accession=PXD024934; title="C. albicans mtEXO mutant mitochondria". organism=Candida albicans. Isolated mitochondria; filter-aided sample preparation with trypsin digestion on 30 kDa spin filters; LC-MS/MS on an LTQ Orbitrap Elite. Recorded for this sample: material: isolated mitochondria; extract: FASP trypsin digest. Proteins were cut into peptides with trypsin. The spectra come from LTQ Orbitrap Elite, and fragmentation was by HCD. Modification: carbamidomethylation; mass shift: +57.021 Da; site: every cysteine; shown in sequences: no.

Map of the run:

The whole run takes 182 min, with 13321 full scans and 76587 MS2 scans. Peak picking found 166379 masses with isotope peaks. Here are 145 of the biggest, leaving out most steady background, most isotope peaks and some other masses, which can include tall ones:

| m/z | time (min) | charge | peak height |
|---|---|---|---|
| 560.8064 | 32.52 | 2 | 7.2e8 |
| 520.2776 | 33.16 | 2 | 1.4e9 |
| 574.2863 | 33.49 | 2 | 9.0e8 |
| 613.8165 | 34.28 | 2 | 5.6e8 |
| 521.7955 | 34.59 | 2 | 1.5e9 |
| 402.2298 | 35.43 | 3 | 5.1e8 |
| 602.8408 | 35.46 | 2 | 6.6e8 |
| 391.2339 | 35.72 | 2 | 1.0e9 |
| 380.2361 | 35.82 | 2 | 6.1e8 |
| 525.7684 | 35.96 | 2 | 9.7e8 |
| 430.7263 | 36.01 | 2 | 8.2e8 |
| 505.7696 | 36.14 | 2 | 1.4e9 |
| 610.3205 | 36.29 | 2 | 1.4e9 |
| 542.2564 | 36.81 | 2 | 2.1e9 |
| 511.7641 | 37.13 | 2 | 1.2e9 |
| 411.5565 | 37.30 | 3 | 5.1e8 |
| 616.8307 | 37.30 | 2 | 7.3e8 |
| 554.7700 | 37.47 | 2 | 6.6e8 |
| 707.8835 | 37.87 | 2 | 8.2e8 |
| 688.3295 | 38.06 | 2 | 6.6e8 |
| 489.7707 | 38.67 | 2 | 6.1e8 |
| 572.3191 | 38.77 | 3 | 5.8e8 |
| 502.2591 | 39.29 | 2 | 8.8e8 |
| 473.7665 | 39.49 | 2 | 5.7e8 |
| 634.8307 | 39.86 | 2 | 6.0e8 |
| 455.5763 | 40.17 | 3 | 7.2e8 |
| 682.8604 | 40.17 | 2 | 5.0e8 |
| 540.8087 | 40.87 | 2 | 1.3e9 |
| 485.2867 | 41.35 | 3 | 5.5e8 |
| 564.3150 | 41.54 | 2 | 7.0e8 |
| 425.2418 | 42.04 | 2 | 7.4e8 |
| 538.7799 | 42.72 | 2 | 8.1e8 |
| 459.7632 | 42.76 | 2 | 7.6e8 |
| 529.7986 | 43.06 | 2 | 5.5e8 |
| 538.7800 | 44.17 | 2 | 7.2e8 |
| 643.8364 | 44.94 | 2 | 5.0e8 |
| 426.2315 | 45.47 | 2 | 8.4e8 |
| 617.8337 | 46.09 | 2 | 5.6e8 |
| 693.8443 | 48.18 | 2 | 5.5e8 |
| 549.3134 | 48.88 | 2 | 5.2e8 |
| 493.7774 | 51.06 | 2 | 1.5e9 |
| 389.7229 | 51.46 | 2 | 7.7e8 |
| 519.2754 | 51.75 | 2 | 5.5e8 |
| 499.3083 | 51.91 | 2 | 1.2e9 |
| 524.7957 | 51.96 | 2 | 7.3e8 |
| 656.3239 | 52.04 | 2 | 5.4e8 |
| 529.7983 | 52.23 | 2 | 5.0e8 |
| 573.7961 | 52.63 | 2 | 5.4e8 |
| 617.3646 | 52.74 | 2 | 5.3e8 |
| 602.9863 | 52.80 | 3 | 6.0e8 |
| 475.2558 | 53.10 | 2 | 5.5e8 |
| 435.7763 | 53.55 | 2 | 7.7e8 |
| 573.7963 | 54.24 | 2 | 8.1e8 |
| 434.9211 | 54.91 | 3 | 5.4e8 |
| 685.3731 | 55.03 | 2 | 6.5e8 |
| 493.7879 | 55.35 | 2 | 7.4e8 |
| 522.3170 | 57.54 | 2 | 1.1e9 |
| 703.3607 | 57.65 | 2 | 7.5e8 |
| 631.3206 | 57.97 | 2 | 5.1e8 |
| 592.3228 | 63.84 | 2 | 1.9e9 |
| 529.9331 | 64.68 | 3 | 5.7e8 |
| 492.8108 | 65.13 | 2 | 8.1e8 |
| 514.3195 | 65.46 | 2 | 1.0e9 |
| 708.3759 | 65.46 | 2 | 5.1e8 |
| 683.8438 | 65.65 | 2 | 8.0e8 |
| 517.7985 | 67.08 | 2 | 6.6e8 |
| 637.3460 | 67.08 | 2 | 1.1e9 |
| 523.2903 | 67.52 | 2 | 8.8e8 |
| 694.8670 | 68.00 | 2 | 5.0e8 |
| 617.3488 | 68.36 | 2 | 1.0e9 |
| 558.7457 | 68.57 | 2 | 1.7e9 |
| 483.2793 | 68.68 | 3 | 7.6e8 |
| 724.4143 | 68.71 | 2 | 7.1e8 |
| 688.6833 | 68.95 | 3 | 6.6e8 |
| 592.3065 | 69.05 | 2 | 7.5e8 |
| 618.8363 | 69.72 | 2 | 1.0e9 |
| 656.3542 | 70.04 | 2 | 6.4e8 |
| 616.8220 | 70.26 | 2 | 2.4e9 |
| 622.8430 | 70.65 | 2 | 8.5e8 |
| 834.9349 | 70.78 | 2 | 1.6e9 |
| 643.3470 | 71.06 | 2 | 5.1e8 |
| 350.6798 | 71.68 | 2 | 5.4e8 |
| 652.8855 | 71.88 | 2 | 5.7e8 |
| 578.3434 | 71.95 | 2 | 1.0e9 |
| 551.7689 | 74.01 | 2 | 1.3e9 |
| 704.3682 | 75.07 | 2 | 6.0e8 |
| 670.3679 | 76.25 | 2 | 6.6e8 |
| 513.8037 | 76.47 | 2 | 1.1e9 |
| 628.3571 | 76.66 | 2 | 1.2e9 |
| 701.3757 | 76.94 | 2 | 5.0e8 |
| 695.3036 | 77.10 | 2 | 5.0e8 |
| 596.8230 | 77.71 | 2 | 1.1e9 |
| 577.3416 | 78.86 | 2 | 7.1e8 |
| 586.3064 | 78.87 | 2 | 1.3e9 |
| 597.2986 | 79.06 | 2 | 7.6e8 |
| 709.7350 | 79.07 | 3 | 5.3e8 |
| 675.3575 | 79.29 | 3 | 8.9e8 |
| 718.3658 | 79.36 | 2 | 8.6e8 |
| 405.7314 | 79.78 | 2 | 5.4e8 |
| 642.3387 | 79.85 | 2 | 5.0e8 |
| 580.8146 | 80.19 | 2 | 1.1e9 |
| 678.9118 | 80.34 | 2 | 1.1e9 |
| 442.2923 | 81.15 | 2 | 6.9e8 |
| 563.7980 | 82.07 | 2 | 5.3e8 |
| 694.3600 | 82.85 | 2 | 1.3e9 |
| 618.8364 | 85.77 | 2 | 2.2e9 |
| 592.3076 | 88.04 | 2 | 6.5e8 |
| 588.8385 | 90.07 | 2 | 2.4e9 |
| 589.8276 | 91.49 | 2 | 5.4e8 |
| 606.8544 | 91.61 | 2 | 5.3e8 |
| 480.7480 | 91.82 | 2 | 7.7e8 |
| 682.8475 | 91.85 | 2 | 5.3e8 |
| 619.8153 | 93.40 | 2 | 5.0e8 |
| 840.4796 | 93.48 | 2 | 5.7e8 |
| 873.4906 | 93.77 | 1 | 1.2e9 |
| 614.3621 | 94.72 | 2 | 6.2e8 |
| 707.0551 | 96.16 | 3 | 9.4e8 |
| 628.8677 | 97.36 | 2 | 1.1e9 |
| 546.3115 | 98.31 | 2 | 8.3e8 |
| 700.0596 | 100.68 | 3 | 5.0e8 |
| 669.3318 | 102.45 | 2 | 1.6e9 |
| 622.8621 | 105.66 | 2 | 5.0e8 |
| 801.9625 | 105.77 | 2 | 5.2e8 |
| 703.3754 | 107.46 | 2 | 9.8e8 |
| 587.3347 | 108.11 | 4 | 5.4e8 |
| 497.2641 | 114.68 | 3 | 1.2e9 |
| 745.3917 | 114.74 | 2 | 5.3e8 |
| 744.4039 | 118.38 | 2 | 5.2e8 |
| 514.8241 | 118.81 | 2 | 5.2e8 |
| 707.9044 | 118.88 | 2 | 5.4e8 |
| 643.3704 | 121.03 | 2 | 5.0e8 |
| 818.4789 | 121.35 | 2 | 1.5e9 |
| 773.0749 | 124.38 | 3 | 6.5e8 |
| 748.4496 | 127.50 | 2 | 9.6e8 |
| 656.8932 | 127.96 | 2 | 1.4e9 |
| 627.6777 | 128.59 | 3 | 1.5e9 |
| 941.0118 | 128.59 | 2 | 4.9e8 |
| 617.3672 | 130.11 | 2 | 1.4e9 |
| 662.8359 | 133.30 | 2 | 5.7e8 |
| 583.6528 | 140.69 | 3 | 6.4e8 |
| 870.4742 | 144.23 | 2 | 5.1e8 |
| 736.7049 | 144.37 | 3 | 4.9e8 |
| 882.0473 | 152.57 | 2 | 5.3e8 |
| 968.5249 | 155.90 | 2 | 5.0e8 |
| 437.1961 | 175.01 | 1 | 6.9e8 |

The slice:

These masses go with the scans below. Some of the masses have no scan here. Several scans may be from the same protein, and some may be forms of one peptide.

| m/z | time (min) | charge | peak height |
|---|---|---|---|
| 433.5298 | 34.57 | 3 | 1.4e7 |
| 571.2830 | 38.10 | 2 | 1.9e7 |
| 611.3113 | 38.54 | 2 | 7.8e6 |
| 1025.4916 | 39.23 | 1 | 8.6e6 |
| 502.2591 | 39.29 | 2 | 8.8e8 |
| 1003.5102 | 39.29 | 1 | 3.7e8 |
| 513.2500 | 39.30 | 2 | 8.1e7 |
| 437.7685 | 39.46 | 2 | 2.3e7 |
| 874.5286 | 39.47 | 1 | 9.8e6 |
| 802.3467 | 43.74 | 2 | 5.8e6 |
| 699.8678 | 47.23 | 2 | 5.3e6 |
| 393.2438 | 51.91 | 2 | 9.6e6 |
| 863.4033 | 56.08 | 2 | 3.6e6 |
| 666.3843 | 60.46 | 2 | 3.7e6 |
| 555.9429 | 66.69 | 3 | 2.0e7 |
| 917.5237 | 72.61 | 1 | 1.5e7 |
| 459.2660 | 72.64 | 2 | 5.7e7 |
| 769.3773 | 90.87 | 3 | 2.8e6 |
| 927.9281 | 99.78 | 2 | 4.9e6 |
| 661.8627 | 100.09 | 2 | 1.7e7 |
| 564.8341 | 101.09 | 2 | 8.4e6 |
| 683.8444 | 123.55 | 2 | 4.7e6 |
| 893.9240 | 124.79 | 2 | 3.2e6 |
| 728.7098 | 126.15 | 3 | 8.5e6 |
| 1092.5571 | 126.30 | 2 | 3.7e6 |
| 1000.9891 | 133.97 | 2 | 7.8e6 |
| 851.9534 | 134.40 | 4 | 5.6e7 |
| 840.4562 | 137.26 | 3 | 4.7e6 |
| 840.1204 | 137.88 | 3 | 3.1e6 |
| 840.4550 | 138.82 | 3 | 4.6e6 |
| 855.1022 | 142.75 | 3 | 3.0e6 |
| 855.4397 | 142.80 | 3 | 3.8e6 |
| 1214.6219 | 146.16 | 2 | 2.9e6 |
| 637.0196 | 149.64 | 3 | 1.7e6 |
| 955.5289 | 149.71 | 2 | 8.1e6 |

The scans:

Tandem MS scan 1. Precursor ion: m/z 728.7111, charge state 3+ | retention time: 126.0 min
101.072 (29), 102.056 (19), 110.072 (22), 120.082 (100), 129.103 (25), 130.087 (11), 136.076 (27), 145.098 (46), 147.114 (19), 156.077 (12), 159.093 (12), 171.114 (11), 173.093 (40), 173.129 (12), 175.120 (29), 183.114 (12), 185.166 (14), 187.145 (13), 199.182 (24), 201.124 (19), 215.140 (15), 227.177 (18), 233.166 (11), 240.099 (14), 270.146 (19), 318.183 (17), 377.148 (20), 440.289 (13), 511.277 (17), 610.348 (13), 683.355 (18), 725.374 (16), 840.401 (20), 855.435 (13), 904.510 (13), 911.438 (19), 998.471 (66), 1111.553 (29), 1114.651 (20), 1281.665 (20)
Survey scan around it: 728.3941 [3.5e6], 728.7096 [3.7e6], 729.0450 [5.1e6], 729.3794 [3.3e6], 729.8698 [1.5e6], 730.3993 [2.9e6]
Fragment ions: {"imm. Q": 101.072, "imm. E": 102.056, "imm. H": 110.072, "imm. F": 120.082, "a2": 145.098, "LG internal": 171.114, "b2": 173.093, "IS-CO internal": 173.129, "y1": 175.120, "IS-H2O internal": 183.114, "LI-CO internal": 199.182, "IS internal": 201.124, "LI internal": 227.177, "FLG internal": 318.183, "y4": 511.277, "y5": 610.348, "y6": 725.374, "y7": 840.401, "y8": 911.438, "y9": 998.471, "y10": 1111.553, "y12": 1281.665}
Plausible peptides: {"TAEQNVFLGLISADDVAQHR": "99%"}
Source protein: Zinc finger-containing protein (ZPR1, Q5A934)

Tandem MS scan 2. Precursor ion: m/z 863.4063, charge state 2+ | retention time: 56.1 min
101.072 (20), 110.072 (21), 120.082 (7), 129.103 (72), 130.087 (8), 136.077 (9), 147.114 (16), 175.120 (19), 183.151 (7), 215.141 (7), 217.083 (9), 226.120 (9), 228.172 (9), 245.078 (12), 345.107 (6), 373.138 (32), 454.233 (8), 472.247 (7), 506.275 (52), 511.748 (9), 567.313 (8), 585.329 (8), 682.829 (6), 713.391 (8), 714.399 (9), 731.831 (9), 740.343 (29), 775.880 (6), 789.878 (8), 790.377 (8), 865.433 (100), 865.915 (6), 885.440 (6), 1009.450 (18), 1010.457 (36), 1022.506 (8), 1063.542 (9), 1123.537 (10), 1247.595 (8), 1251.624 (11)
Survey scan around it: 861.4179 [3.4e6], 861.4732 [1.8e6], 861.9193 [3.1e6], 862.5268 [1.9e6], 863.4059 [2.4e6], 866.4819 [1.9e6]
Fragment ions: {"imm. H": 110.072, "b2": 228.172, "b9^2": 511.748, "b12^2": 682.829, "b13-NH3^2": 731.831, "b13^2": 740.343, "b14^2": 789.878, "b14^2 iso1": 790.377, "b8": 885.440}
Plausible peptides: {"KVGDEEINHINDDVE": "90%"}
Source protein: Phosphatidylinositol transfer protein SFH5 (SFH5, Q5AP66)

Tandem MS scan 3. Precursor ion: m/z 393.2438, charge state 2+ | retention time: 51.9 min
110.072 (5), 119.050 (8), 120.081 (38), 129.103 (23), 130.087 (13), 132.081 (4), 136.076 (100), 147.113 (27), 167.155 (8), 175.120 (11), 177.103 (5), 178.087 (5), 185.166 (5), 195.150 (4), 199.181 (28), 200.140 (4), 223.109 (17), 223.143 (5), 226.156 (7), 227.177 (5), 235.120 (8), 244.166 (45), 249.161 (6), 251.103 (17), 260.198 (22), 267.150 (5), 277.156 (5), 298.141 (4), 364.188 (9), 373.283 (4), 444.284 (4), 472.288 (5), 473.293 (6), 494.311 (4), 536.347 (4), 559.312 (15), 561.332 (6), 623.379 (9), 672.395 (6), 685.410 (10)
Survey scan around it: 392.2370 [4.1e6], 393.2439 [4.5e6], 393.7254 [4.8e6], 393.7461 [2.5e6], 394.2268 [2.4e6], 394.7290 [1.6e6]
Fragment ions: {"y1-H2O": 129.103, "y1-NH3": 130.087, "y1": 147.113, "a2": 199.181, "y2-H2O": 226.156, "b2": 227.177, "y2": 244.166, "y4": 444.284, "y5": 559.312, "y6": 672.395}
Plausible peptides: {"LIDSLPK": "95%"}
Source protein: Phosphatidylinositol transfer protein SFH5 (SFH5, Q5AP66)

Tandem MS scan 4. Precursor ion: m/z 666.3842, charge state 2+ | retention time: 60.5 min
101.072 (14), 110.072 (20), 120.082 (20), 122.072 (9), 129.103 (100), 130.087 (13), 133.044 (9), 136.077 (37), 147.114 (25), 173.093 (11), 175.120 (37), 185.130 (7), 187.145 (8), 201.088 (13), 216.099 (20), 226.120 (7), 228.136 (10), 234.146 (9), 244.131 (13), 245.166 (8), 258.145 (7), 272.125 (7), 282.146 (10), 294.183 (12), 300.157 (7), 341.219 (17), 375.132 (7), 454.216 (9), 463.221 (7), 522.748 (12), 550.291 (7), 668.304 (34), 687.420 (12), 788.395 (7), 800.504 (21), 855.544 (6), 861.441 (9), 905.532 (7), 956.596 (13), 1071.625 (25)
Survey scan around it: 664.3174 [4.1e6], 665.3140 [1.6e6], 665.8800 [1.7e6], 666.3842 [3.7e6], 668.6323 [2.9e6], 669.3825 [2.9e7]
Fragment ions: {"y1": 175.120, "y6": 687.420, "y7": 800.504, "y9": 956.596, "y10": 1071.625}
Plausible peptides: {"MKDGVILINTAR via the M+1 peak": "90%"}
Source protein: Glyoxylate reductase (CAALFM_C208850CA, Q59SC0)

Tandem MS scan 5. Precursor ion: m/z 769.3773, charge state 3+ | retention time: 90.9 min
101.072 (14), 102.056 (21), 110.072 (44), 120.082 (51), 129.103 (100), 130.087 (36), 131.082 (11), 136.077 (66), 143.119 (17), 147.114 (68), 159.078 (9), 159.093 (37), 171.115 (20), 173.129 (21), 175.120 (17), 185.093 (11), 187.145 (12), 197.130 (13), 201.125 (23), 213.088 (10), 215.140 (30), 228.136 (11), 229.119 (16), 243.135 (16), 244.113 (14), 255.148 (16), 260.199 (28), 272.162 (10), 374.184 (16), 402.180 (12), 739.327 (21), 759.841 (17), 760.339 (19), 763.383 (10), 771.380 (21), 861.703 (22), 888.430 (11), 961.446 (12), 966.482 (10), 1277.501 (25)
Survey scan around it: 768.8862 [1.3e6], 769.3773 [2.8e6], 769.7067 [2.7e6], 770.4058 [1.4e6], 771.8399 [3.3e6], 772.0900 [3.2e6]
Fragment ions: none
Plausible peptides: unassigned

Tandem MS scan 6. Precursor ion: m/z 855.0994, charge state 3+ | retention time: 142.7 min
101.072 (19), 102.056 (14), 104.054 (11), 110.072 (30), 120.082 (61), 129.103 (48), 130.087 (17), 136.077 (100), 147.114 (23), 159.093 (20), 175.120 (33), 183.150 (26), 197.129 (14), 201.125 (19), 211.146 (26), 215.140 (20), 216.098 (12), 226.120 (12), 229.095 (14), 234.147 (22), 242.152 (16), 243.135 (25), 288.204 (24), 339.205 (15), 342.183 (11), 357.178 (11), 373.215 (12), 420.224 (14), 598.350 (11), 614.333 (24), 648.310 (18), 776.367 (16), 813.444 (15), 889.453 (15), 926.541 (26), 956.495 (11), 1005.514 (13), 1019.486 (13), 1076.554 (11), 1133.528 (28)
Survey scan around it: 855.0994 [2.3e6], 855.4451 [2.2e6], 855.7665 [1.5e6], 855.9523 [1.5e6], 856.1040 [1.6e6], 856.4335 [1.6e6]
Fragment ions: {"imm. Q": 101.072, "imm. E": 102.056, "y1-H2O": 129.103, "y1-NH3": 130.087, "imm. Y": 136.077, "y1": 147.114, "imm. W": 159.093, "ASG internal": 216.098, "NN internal": 229.095, "y2": 234.147, "LQ internal": 242.152, "b4^2": 243.135, "LQD internal": 357.178, "y3": 420.224, "b5": 598.350, "y5": 648.310, "y6": 776.367, "b8": 813.444, "y7": 889.453, "b9": 926.541, "y9": 1133.528}
Plausible peptides: {"KLQDIASGLYNNLDELQNNWSK": "99%"}
Source protein: Exocyst complex component SEC15 (SEC15, A0A1D8PM29)

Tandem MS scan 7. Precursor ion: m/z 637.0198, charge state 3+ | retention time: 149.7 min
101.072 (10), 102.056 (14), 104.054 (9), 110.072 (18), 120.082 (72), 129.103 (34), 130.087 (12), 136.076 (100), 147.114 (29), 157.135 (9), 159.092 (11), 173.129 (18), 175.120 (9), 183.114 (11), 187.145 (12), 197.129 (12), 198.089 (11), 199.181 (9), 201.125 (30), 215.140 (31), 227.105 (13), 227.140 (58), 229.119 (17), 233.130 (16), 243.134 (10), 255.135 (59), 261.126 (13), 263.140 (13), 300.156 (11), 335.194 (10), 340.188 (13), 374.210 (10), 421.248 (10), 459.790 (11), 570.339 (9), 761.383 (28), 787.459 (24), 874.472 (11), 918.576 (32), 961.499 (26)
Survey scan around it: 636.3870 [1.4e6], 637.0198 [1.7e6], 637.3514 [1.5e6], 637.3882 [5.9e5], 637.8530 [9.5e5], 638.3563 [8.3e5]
Fragment ions: {"a1": 102.056, "imm. F": 120.082, "y1-H2O": 129.103, "y1-NH3": 130.087, "imm. Y": 136.076, "y1": 147.114, "y3-H2O^2": 159.092, "a2": 215.140, "b2": 243.134, "y3": 335.194, "PEL internal": 340.188, "y7": 787.459}
Plausible peptides: {"EIITIFGANYPELLSTK": "80%"}
Source protein: Phosphatidylinositol transfer protein SFH5 (SFH5, Q5AP66), if the peptide is right

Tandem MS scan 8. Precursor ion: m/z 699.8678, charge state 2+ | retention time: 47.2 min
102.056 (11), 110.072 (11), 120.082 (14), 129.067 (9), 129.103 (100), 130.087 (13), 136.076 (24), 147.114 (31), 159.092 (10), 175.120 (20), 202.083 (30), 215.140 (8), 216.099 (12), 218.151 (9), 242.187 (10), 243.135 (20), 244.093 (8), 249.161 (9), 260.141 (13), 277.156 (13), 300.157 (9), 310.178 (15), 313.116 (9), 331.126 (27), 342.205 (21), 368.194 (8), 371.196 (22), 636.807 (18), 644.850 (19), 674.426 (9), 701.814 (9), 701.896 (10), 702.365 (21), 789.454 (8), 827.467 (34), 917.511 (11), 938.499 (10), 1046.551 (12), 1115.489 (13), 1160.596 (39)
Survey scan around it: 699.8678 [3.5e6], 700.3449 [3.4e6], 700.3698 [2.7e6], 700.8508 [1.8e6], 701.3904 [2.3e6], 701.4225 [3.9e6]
Fragment ions: {"imm. E": 102.056, "y1-H2O": 129.103, "y1-NH3": 130.087, "y1": 147.114, "b2": 202.083, "b3-H2O": 313.116, "b3": 331.126, "QPAA internal": 368.194, "y8": 827.467, "y9-NH3": 938.499}
Plausible peptides: {"NSEIQPAAQIAEK": "90%"}
Source protein: Zinc finger-containing protein (ZPR1, Q5A934)

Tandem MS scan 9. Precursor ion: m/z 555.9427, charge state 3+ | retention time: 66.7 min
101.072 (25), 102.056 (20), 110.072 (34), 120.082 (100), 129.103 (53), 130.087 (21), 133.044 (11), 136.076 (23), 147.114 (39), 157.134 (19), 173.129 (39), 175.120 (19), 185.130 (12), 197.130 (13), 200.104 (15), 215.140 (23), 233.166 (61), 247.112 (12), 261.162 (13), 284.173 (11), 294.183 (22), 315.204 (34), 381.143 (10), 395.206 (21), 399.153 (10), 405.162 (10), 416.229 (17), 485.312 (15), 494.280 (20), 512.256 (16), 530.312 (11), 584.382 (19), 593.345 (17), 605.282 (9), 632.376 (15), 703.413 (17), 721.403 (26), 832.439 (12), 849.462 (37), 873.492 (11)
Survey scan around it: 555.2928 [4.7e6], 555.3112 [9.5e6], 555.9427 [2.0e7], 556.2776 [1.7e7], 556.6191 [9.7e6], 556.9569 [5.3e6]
Fragment ions: {"imm. Q": 101.072, "imm. H": 110.072, "imm. F": 120.082, "y1-H2O": 129.103, "y1-NH3": 130.087, "imm. Y": 136.076, "y1": 147.114, "a2": 157.134, "b2": 185.130, "y2": 294.183, "y4": 512.256}
Plausible peptides: {"IAQVHDYNNVSMFK": "90%"}
Source protein: Phosphatidylinositol transfer protein SFH5 (SFH5, Q5AP66)
Likely co-fragmented peptide: FIQQVVGYR/2 at m/z 555.31, with y1 175.120, b2 261.162, y3 395.206, y5 593.345, y6 721.403, y7 849.462

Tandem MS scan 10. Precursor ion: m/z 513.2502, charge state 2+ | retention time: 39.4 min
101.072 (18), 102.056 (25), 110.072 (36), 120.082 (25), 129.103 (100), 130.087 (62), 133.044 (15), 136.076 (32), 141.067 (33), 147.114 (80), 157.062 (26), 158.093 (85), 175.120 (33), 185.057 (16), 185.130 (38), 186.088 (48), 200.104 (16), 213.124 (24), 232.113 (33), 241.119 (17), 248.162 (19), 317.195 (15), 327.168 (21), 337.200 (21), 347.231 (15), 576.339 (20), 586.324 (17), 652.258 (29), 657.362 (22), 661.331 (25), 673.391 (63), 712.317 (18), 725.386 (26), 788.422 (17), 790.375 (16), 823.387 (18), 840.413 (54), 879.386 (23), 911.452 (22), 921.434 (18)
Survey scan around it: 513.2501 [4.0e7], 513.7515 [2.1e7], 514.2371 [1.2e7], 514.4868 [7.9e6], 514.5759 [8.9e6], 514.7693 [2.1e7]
Fragment ions: {"y1-H2O": 129.103, "y1-NH3": 130.087, "y1": 147.114, "a2": 158.093, "b2": 186.088, "b6": 652.258, "y6": 725.386, "y7-NH3": 823.387, "y7": 840.413, "b8": 879.386, "y8": 911.452}
Plausible peptides: {"NADLSELNK and a sodium ion in place of a proton (+21.982 Da), position not fixed by the fragments": "90%"}
Source protein: Uncharacterized protein (CAALFM_C204170CA, A0A1D8PH39)

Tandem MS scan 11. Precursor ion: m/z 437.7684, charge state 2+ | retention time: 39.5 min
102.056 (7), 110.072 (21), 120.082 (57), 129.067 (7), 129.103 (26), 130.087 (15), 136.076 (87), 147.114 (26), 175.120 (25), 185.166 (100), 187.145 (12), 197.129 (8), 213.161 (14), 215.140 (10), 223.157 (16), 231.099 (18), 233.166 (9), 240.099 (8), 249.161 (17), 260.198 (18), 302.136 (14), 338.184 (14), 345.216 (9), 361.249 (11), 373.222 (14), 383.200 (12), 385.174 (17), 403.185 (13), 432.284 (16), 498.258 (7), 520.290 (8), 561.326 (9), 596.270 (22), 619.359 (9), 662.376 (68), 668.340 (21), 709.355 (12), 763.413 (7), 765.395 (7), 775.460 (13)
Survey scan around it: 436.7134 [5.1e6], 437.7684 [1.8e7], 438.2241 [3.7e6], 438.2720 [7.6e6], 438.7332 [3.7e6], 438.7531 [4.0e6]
Fragment ions: {"imm. E": 102.056, "y1-H2O": 129.103, "y1-NH3": 130.087, "y1": 147.114, "a2": 185.166, "b2": 213.161, "y2": 260.198, "TEA internal": 302.136, "y3": 361.249, "TEAT internal": 403.185, "y4": 432.284, "y5": 561.326, "y6": 662.376, "y7": 775.460}
Plausible peptides: {"VITEATLK": "99%"}
Source protein: Phosphatidylinositol transfer protein SFH5 (SFH5, Q5AP66)

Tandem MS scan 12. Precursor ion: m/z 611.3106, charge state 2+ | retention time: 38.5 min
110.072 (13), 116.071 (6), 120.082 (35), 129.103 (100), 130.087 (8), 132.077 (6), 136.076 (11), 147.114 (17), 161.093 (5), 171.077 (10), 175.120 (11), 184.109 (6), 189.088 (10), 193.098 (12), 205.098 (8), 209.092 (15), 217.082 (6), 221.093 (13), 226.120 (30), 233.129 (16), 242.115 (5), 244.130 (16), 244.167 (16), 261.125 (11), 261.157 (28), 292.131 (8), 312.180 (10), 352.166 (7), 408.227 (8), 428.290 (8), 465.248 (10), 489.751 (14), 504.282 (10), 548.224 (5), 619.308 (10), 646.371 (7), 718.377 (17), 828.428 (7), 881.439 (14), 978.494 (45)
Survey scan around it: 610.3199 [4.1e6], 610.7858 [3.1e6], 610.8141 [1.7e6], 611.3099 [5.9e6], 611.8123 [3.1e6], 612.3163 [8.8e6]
Fragment ions: {"imm. Y": 136.076, "y1": 175.120, "b2-H2O": 226.120, "b2": 244.130, "y8^2": 489.751, "y4": 504.282, "y5": 619.308, "y6": 718.377, "y7": 881.439, "y8": 978.494}
Plausible peptides: {"DKPYVDESIR": "99%"}
Source protein: Phosphatidylinositol transfer protein SFH5 (SFH5, Q5AP66)

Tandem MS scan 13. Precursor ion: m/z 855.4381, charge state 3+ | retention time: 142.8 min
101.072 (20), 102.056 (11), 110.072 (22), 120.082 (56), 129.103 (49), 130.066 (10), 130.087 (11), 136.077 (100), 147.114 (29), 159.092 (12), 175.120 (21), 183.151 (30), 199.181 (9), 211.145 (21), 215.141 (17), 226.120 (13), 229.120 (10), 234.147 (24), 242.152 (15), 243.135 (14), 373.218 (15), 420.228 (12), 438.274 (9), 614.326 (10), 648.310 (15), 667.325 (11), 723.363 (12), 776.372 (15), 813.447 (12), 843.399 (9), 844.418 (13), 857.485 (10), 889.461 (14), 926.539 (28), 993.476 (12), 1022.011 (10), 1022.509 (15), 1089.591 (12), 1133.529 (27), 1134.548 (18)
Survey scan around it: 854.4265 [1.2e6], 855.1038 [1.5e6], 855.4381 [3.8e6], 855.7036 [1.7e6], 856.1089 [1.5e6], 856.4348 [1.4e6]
Fragment ions: {"imm. Q": 101.072, "imm. E": 102.056, "y1-H2O": 129.103, "y1-NH3": 130.087, "imm. Y": 136.077, "y1": 147.114, "imm. W": 159.092, "EL-CO internal": 215.141, "DI internal": 229.120, "y2": 234.147, "LQ internal": 242.152, "EL internal": 243.135, "y3": 420.228, "y5": 648.310, "y6": 776.372, "b8": 813.447, "y7": 889.461, "b9": 926.539, "b10": 1089.591, "y9": 1133.529}
Plausible peptides: {"KLQDIASGLYNNLDELQNNWSK via the M+1 peak": "95%"}
Source protein: Exocyst complex component SEC15 (SEC15, A0A1D8PM29)

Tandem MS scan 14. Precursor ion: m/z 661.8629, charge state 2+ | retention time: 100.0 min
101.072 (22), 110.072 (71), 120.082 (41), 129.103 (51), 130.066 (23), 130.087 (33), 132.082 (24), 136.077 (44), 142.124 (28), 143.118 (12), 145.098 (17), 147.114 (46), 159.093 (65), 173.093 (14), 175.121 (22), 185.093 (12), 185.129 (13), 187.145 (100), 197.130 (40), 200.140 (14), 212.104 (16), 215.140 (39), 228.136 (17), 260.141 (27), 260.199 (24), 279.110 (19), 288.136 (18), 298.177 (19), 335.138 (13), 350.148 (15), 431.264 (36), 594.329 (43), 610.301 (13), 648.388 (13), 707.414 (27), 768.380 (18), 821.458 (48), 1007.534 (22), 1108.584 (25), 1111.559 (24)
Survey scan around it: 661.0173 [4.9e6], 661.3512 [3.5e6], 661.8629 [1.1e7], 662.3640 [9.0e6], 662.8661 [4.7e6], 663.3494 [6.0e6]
Fragment ions: {"y1-H2O": 129.103, "y1-NH3": 130.087, "imm. Y": 136.077, "y1": 147.114, "imm. W": 159.093, "a2": 187.145, "b2-H2O": 197.130, "NL-CO internal": 200.140, "b2": 215.140, "NL internal": 228.136, "TW-CO internal": 260.141, "y2": 260.199, "TW internal": 288.136, "b3-H2O": 298.177, "YGN internal": 335.138, "y4": 431.264, "y5": 594.329, "y6": 707.414, "y7": 821.458, "y8": 1007.534, "y9": 1108.584}
Plausible peptides: {"ITTWNLYGNLK": "99%"}
Source protein: Phosphatidylinositol transfer protein SFH5 (SFH5, Q5AP66)

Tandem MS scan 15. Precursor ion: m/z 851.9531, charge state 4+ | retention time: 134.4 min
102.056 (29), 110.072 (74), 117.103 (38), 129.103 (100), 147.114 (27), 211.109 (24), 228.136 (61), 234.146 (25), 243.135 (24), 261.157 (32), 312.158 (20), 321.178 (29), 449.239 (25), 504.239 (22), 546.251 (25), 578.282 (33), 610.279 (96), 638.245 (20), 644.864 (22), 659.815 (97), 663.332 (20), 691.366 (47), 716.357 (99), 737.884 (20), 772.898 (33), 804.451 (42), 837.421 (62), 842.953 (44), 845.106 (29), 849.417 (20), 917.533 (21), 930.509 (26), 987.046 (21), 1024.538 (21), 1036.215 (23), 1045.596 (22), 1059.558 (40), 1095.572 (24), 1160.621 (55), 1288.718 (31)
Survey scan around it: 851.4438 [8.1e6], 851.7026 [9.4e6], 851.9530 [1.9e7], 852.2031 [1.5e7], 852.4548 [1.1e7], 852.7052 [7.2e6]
Fragment ions: none
Plausible peptides: no confident match
A peptide near this m/z would explain some peaks: VQAHGDRENPDVLIEISEIKDQLLLEQSSK/4 at m/z 851.70, with y1 147.114, b2 228.136, y2 234.146, y3 321.178, y5 578.282, y6 691.366, y7 804.451, y8 917.533, y9 1045.596, y10 1160.621, y11 1288.718

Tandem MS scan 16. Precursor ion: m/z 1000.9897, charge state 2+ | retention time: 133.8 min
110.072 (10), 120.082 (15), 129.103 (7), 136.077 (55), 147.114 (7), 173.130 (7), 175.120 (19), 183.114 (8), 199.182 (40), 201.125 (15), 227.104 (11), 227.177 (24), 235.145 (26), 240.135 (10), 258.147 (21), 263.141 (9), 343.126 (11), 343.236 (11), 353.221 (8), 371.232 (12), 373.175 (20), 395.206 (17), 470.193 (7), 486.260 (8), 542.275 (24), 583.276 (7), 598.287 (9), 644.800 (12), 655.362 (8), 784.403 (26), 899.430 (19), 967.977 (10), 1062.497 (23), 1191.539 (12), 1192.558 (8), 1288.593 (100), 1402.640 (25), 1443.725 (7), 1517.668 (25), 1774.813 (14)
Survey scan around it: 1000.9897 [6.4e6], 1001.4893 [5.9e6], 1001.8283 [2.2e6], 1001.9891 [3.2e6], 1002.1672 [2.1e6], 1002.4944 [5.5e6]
Fragment ions: {"imm. F": 120.082, "imm. Y": 136.077, "LS-CO internal": 173.130, "y1": 175.120, "LS-H2O internal": 183.114, "a2": 199.182, "LS internal": 201.125, "PE internal": 227.104, "b2": 227.177, "LSG-H2O internal": 240.135, "LSG internal": 258.147, "a4": 343.236, "b4-H2O": 353.221, "b4": 371.232, "SGLD internal": 373.175, "y3": 395.206, "y4": 542.275, "y10^2": 644.800, "y5": 655.362, "y6": 784.403, "y7": 899.430, "y8": 1062.497, "y9": 1191.539, "y10": 1288.593, "y11": 1402.640, "y12": 1517.668, "y15": 1774.813}
Plausible peptides: {"ILSGLDNPEYDEIFGYR": "99%"}
Source protein: Phosphatidylinositol transfer protein SFH5 (SFH5, Q5AP66)

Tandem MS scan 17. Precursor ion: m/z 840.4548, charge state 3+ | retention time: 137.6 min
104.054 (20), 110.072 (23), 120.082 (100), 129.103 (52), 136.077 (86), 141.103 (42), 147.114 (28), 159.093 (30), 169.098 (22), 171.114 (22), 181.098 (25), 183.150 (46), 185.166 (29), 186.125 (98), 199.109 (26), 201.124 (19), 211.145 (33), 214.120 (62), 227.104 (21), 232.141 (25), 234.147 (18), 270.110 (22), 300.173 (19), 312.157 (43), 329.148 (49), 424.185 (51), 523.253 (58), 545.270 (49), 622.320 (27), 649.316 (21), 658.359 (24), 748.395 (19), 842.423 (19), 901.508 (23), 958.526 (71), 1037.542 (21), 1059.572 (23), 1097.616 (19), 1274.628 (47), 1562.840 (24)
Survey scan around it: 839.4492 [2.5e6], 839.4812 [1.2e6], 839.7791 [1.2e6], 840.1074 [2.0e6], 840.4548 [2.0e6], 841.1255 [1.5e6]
Fragment ions: {"y1-H2O": 129.103, "imm. Y": 136.077, "y1": 147.114, "y5-NH3^2": 300.173, "y7-NH3": 842.423, "y8": 958.526, "b10": 1059.572}
Plausible peptides: {"IAGVYVDDILISAETVENINEIK via the M+1 peak": "50%"}
Source protein: Reverse transcriptase Ty1/copia-type domain-containing protein (CAALFM_C206610CA, A0A1D8PHT7), if the peptide is right

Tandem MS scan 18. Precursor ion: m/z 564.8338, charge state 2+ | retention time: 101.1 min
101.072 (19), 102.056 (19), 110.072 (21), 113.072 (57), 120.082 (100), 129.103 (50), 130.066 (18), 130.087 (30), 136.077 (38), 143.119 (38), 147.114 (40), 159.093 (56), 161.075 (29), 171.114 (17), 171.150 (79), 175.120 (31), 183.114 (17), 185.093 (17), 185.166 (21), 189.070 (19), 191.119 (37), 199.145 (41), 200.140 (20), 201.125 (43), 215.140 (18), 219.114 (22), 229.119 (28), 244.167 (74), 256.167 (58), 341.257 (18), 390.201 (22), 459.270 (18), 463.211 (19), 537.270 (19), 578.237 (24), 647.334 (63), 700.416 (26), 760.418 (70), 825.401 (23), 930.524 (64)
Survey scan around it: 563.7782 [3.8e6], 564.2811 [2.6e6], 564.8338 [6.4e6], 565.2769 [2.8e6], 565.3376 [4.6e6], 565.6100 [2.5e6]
Fragment ions: {"a2": 171.150, "y1": 175.120, "b2": 199.145, "b3": 256.167, "y5": 459.270, "y7": 647.334, "y8": 760.418, "y10": 930.524}
Plausible peptides: {"VVGILGMGGIGR": "99%"}
Source protein: Glyoxylate reductase (CAALFM_C208850CA, Q59SC0)

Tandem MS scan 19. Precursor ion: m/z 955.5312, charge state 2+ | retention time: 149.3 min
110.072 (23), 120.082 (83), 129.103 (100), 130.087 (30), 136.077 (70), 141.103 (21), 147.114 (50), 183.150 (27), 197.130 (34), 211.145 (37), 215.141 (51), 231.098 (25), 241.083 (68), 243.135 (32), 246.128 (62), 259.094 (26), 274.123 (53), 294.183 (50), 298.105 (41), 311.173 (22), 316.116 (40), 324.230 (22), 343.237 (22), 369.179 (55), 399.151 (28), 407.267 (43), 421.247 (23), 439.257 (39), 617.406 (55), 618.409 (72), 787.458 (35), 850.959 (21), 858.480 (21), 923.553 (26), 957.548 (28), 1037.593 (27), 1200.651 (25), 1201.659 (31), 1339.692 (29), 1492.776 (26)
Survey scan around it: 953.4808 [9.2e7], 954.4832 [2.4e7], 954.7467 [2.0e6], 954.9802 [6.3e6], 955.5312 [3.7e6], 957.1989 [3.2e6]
Fragment ions: {"imm. F": 120.082, "y1-H2O": 129.103, "y1-NH3": 130.087, "imm. Y": 136.077, "y1": 147.114, "a2": 215.141, "b2": 243.135, "b4-H2O": 439.257, "y7": 787.458, "y12": 1339.692}
Plausible peptides: {"EIITIFGANYPELLSTK via the M+1 peak": "65%"}
Source protein: Phosphatidylinositol transfer protein SFH5 (SFH5, Q5AP66), if the peptide is right

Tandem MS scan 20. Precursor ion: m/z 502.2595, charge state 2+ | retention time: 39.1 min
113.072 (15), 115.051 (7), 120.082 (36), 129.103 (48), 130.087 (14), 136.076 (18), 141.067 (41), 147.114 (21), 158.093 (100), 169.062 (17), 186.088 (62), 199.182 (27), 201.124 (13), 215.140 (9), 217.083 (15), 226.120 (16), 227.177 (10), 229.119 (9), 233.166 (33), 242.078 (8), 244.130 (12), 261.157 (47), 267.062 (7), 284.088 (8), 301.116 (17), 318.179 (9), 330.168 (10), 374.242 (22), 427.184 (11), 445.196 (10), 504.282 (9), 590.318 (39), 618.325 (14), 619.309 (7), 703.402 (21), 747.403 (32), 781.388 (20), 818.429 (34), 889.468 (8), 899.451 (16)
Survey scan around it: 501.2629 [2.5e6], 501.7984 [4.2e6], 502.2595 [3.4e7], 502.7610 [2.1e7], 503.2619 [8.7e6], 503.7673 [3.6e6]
Against scan 10, the neutral mass is about 21.98 Da lighter. Recurring here: scan 10's b2 and y1. Moved by the same mass: scan 10's y6 to 703.402, y7 to 818.429, y8 to 889.468.
Fragment ions: {"y1-H2O": 129.103, "y1-NH3": 130.087, "y1": 147.114, "a2": 158.093, "b2-NH3": 169.062, "b2": 186.088, "LS internal": 201.124, "SE internal": 217.083, "DL internal": 229.119, "y2-NH3": 244.130, "y2": 261.157, "b3-NH3": 284.088, "b3": 301.116, "LSE internal": 330.168, "y3": 374.242, "DLSE internal": 445.196, "y5": 590.318, "y6": 703.402, "y7": 818.429, "y8": 889.468}
Plausible peptides: {"NADLSELNK": "99%"}
Source protein: Uncharacterized protein (CAALFM_C204170CA, A0A1D8PH39)

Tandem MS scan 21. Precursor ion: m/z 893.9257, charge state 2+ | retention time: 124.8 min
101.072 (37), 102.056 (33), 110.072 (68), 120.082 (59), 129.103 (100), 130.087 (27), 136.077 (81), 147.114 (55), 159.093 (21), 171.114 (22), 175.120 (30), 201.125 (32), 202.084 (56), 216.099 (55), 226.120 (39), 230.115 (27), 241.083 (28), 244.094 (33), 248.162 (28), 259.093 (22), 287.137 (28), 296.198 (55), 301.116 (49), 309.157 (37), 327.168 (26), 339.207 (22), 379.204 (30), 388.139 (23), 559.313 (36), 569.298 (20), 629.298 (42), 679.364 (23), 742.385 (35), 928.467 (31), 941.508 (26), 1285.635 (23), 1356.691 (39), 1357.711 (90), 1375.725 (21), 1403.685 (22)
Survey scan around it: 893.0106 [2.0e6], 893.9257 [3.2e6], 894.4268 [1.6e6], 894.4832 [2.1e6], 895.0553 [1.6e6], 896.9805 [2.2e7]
Fragment ions: {"imm. Q": 101.072, "imm. E": 102.056, "y1-H2O": 129.103, "y1-NH3": 130.087, "imm. Y": 136.077, "y1": 147.114, "imm. W": 159.093, "b2": 202.084, "y2": 248.162, "y3": 379.204, "y5": 629.298, "y6": 742.385, "y7": 928.467}
Plausible peptides: {"SNTQADELWLSYMTK": "99%"}
Source protein: Exocyst complex component SEC15 (SEC15, A0A1D8PM29)

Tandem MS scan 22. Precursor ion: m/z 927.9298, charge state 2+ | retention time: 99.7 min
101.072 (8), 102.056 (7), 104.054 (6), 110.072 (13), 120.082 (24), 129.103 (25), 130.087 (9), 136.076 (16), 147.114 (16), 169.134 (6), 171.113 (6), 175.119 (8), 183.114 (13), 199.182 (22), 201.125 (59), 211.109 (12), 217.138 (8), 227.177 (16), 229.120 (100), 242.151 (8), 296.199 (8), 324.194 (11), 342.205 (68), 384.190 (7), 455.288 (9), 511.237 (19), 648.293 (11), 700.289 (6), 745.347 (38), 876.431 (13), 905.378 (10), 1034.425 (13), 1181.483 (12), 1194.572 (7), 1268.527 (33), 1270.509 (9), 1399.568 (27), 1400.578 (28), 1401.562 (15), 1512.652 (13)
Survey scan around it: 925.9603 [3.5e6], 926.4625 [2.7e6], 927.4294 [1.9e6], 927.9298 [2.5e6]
Fragment ions: {"a1": 102.056, "imm. M": 104.054, "imm. H": 110.072, "imm. F": 120.082, "y1-H2O": 129.103, "y1-NH3": 130.087, "y1": 147.114, "II-CO internal": 199.182, "a2": 201.125, "b2-H2O": 211.109, "II internal": 227.177, "b2": 229.120, "b3-H2O": 324.194, "b3": 342.205, "b4": 455.288, "y4": 511.237, "y5": 648.293, "y11^2": 700.289, "y6": 745.347, "y7": 905.378, "y8": 1034.425, "y10": 1268.527, "y11": 1399.568, "y11 iso1": 1400.578, "y12": 1512.652}
Plausible peptides: {"EVIIMSFECPHCGFK via the M+1 peak": "99%"}
Source protein: Zinc finger-containing protein (ZPR1, Q5A934)

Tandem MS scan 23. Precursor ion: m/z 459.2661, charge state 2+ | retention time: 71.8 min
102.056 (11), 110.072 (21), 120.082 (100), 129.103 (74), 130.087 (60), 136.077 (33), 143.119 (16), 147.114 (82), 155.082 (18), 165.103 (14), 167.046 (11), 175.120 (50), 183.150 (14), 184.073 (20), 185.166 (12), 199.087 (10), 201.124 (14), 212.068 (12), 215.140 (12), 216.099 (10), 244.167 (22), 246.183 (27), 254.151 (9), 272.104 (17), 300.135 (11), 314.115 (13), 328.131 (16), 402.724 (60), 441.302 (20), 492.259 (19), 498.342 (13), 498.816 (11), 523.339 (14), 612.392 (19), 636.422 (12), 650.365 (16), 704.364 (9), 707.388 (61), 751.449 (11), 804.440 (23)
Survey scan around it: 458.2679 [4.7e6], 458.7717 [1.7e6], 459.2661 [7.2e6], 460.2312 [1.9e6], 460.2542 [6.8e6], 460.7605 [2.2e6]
Fragment ions: {"imm. F": 120.082, "y1": 175.120, "a2": 183.150, "y7^2": 402.724, "y5": 650.365, "y6": 707.388, "y7": 804.440}
Plausible peptides: {"LPGSQFLR": "98%"}
Source protein: Phosphatidylinositol transfer protein SFH5 (SFH5, Q5AP66)

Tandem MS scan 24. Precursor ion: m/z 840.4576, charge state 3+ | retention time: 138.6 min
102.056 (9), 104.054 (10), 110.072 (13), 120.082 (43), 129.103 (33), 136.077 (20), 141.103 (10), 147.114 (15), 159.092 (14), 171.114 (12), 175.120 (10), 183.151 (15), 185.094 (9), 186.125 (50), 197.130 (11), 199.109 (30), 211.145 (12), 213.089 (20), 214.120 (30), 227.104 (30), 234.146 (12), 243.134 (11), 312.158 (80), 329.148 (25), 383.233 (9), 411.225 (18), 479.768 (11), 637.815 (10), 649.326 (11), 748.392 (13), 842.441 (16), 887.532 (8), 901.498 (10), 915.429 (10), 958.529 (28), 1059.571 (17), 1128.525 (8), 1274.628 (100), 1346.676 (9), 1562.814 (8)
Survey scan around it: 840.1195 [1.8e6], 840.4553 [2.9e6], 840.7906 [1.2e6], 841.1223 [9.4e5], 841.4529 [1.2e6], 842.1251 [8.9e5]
Fragment ions: {"imm. E": 102.056, "y1-H2O": 129.103, "imm. Y": 136.077, "y1": 147.114, "y8^2": 479.768, "y7-NH3": 842.441, "y8": 958.529, "b10": 1059.571, "y12": 1346.676}
Plausible peptides: {"IAGVYVDDILISAETVENINEIK via the M+1 peak": "60%"}
Source protein: Reverse transcriptase Ty1/copia-type domain-containing protein (CAALFM_C206610CA, A0A1D8PHT7), if the peptide is right

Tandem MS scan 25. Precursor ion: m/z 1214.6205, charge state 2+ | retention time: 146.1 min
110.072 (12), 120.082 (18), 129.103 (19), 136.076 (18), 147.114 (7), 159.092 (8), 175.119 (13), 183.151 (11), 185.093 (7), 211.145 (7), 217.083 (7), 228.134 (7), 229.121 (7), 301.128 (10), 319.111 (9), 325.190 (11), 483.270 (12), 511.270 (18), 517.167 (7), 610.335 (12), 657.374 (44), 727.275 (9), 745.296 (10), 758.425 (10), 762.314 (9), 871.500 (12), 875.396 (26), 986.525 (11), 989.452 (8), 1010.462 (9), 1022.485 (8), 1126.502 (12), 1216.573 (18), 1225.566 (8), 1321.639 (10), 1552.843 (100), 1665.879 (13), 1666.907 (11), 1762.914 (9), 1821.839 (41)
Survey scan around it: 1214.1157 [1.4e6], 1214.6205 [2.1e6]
Fragment ions: {"y1": 175.119, "IP-CO internal": 183.151, "IP internal": 211.145, "b2": 217.083, "LN internal": 228.134, "LD internal": 229.121, "TCG internal": 319.111, "NIP internal": 325.190, "b5-H2O": 517.167, "y7": 657.374, "b7-NH3": 745.296, "y8": 758.425, "b7": 762.314, "y9": 871.500, "b8": 875.396, "y10": 986.525, "y15": 1552.843, "y17-NH3": 1762.914}
Plausible peptides: {"SETCGLNIPELNLDLTPGTLGGR via the M+1 peak": "90%"}
Source protein: Zinc finger-containing protein (ZPR1, Q5A934)

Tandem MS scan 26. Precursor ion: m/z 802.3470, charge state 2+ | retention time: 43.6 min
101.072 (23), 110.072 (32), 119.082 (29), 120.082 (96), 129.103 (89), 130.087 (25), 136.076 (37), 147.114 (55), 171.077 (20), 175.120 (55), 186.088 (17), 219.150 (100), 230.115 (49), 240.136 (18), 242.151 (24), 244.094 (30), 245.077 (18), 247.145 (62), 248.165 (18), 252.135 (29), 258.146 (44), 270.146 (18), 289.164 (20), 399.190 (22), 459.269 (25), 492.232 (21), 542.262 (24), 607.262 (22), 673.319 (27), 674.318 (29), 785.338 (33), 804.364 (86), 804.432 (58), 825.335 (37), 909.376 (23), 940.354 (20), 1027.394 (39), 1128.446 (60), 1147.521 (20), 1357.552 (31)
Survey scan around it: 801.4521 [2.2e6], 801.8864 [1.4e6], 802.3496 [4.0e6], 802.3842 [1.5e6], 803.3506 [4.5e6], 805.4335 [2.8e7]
Fragment ions: {"imm. Q": 101.072, "imm. F": 120.082, "y1-H2O": 129.103, "y1-NH3": 130.087, "y1": 147.114, "a2": 219.150, "b2": 247.145, "y2": 248.165, "y4": 492.232, "y5": 607.262, "y7": 825.335, "y8": 940.354, "y9": 1027.394, "y10": 1128.446, "y12": 1357.552}
Plausible peptides: {"VFTQTSDSMDDETK": "99%"}
Source protein: Zinc finger-containing protein (ZPR1, Q5A934)

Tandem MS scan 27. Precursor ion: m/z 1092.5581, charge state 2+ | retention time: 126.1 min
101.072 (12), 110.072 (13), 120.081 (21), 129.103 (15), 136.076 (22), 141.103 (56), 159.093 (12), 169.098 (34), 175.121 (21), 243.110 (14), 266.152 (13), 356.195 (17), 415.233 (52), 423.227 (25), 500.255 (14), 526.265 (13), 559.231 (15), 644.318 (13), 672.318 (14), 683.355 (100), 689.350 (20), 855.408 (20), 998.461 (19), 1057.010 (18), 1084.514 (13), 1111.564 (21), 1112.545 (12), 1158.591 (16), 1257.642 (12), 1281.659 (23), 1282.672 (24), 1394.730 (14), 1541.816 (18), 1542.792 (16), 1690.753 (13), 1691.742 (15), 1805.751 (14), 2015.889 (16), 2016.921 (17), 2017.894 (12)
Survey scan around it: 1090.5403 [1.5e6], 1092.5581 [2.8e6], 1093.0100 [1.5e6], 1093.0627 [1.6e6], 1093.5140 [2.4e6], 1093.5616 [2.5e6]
The same neutral mass as scan 1, at another charge and at about the same time. Shared peaks include scan 1's y1, y9, y10 and y12.
Fragment ions: {"imm. Q": 101.072, "imm. H": 110.072, "imm. F": 120.081, "y1": 175.121, "y13-NH3^2": 689.350, "y9": 998.461, "y10": 1111.564, "y12": 1281.659, "y12 iso1": 1282.672, "y13": 1394.730, "y14": 1541.816}
Plausible peptides: {"TAEQNVFLGLISADDVAQHR": "90%"}
Source protein: Zinc finger-containing protein (ZPR1, Q5A934)

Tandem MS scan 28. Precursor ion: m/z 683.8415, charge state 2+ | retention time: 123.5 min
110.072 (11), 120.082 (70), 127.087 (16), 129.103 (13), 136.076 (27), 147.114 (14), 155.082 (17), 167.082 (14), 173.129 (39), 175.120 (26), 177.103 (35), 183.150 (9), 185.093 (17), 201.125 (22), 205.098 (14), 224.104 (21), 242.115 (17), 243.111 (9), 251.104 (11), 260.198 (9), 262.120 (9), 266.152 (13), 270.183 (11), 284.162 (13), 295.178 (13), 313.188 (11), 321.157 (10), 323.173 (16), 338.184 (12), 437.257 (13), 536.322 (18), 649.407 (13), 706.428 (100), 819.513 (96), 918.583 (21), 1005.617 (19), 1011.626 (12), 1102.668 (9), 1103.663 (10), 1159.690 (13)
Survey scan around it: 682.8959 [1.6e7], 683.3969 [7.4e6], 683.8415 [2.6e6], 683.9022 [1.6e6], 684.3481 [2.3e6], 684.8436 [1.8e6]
Fragment ions: {"imm. F": 120.082, "y1-H2O": 129.103, "y1": 147.114, "a2": 173.129, "b2": 201.125, "y2": 260.198}
Plausible peptides: {"SLFDIDVSDDIK": "90%"}
Source protein: Phosphatidylinositol transfer protein SFH5 (SFH5, Q5AP66)
Likely co-fragmented peptide: GFGPSVIGIVVYR/2 at m/z 682.39, with y1 175.120, b2 205.098, b3 262.120, y2 338.184, y4 536.322, y5 649.407, y6 706.428, y7 819.513, y8 918.583, y10 1102.668, y11 1159.690

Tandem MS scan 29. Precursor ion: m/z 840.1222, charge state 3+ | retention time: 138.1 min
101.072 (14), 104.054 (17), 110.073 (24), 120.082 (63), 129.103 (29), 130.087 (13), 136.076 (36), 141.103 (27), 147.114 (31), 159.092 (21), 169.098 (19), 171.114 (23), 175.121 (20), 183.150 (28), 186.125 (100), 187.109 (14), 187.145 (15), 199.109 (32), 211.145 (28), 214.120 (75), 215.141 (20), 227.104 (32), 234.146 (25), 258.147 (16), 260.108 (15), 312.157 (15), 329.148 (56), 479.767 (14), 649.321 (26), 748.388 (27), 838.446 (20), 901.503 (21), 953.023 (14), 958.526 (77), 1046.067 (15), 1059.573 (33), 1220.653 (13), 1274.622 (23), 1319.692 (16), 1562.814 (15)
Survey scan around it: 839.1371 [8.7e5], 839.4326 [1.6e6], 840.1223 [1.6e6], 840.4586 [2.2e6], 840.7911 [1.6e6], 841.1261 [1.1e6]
Fragment ions: {"y1-H2O": 129.103, "y1-NH3": 130.087, "imm. Y": 136.076, "y1": 147.114, "y8^2": 479.767, "y8": 958.526, "b10": 1059.573}
Plausible peptides: {"IAGVYVDDILISAETVENINEIK": "25%"}
Source protein: Reverse transcriptase Ty1/copia-type domain-containing protein (CAALFM_C206610CA, A0A1D8PHT7), if the peptide is right

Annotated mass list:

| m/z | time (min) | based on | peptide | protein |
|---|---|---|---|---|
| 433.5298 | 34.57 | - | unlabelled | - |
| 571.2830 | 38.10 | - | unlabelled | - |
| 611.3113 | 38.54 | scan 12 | DKPYVDESIR | SFH5 |
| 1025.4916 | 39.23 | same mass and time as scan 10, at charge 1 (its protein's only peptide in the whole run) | NADLSELNK with a sodium ion in place of a proton (+21.982 Da); the site is not settled | Uncharacterized protein (A0A1D8PH39) (rests on one peptide) |
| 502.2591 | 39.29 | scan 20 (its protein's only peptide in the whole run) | NADLSELNK | Uncharacterized protein (A0A1D8PH39) (rests on one peptide) |
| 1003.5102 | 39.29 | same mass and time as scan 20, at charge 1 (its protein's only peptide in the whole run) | NADLSELNK | Uncharacterized protein (A0A1D8PH39) (rests on one peptide) |
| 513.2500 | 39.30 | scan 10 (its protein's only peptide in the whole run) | NADLSELNK, carrying a sodium ion in place of a proton (+21.982 Da) at an undetermined site | Uncharacterized protein (A0A1D8PH39) (rests on one peptide) |
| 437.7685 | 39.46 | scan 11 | VITEATLK | SFH5 |
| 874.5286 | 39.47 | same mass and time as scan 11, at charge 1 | VITEATLK | SFH5 |
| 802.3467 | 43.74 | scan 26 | VFTQTSDSMDDETK | ZPR1 |
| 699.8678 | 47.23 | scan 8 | NSEIQPAAQIAEK | ZPR1 |
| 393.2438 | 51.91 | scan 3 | LIDSLPK | SFH5 |
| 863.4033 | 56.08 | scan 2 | KVGDEEINHINDDVE | SFH5 |
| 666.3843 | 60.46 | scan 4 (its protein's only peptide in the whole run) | MKDGVILINTAR via the M+1 peak | Glyoxylate reductase (Q59SC0) (rests on one peptide) |
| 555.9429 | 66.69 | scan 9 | IAQVHDYNNVSMFK | SFH5 |
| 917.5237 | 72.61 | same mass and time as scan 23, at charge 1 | LPGSQFLR | SFH5 |
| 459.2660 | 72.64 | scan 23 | LPGSQFLR | SFH5 |
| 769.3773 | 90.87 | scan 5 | unlabelled | - |
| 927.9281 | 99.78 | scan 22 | EVIIMSFECPHCGFK via the M+1 peak | ZPR1 |
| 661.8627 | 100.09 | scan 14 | ITTWNLYGNLK | SFH5 |
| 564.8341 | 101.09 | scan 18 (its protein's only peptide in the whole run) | VVGILGMGGIGR | Glyoxylate reductase (Q59SC0) (rests on one peptide) |
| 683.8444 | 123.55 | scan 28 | SLFDIDVSDDIK | SFH5 |
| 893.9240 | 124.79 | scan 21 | SNTQADELWLSYMTK | SEC15 |
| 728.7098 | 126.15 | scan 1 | TAEQNVFLGLISADDVAQHR | ZPR1 |
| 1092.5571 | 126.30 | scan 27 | TAEQNVFLGLISADDVAQHR | ZPR1 |
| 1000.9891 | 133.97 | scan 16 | ILSGLDNPEYDEIFGYR | SFH5 |
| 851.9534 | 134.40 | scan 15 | unlabelled | - |
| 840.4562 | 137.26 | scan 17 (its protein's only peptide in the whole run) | IAGVYVDDILISAETVENINEIK via the M+1 peak (uncertain) | Reverse transcriptase Ty1/copia-type domain-containing protein (A0A1D8PHT7), if the peptide is right (rests on one peptide) |
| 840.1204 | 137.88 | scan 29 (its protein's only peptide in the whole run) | IAGVYVDDILISAETVENINEIK (only a guess) | Reverse transcriptase Ty1/copia-type domain-containing protein (A0A1D8PHT7), if the peptide is right (rests on one peptide) |
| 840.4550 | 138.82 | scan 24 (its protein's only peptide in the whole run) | IAGVYVDDILISAETVENINEIK via the M+1 peak (uncertain) | Reverse transcriptase Ty1/copia-type domain-containing protein (A0A1D8PHT7), if the peptide is right (rests on one peptide) |
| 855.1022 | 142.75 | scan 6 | KLQDIASGLYNNLDELQNNWSK | SEC15 |
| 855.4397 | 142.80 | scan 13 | KLQDIASGLYNNLDELQNNWSK via the M+1 peak | SEC15 |
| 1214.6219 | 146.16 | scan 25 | SETCGLNIPELNLDLTPGTLGGR via the M+1 peak | ZPR1 |
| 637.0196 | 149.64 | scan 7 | EIITIFGANYPELLSTK (uncertain) | SFH5, if the peptide is right |
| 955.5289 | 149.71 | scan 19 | EIITIFGANYPELLSTK via the M+1 peak (uncertain) | SFH5, if the peptide is right |

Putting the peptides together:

- Scans 1, 8, 22, 25, 26 and 27: 5 peptides of Zinc finger-containing protein (ZPR1, Q5A934). These scans cover residues 83-110, 236-255, 387-409 and 428-441 of its 509 residues.
- Scans 2, 3, 9, 11, 12, 14, 16, 23 and 28: 9 peptides of Phosphatidylinositol transfer protein SFH5 (SFH5, Q5AP66). These scans cover residues 28-51, 56-65, 128-138, 156-163, 186-199, 247-254, 284-295 and 306-320 of its 320 residues. Scans 7 and 19 may belong here too.
- Scans 4 and 18: 2 peptides of Glyoxylate reductase (CAALFM_C208850CA, Q59SC0). These scans cover residues 185-196 and 263-274 of its 361 residues.
- Scans 6, 13 and 21: 2 peptides of Exocyst complex component SEC15 (SEC15, A0A1D8PM29). These scans cover residues 241-262 and 385-399 of its 892 residues.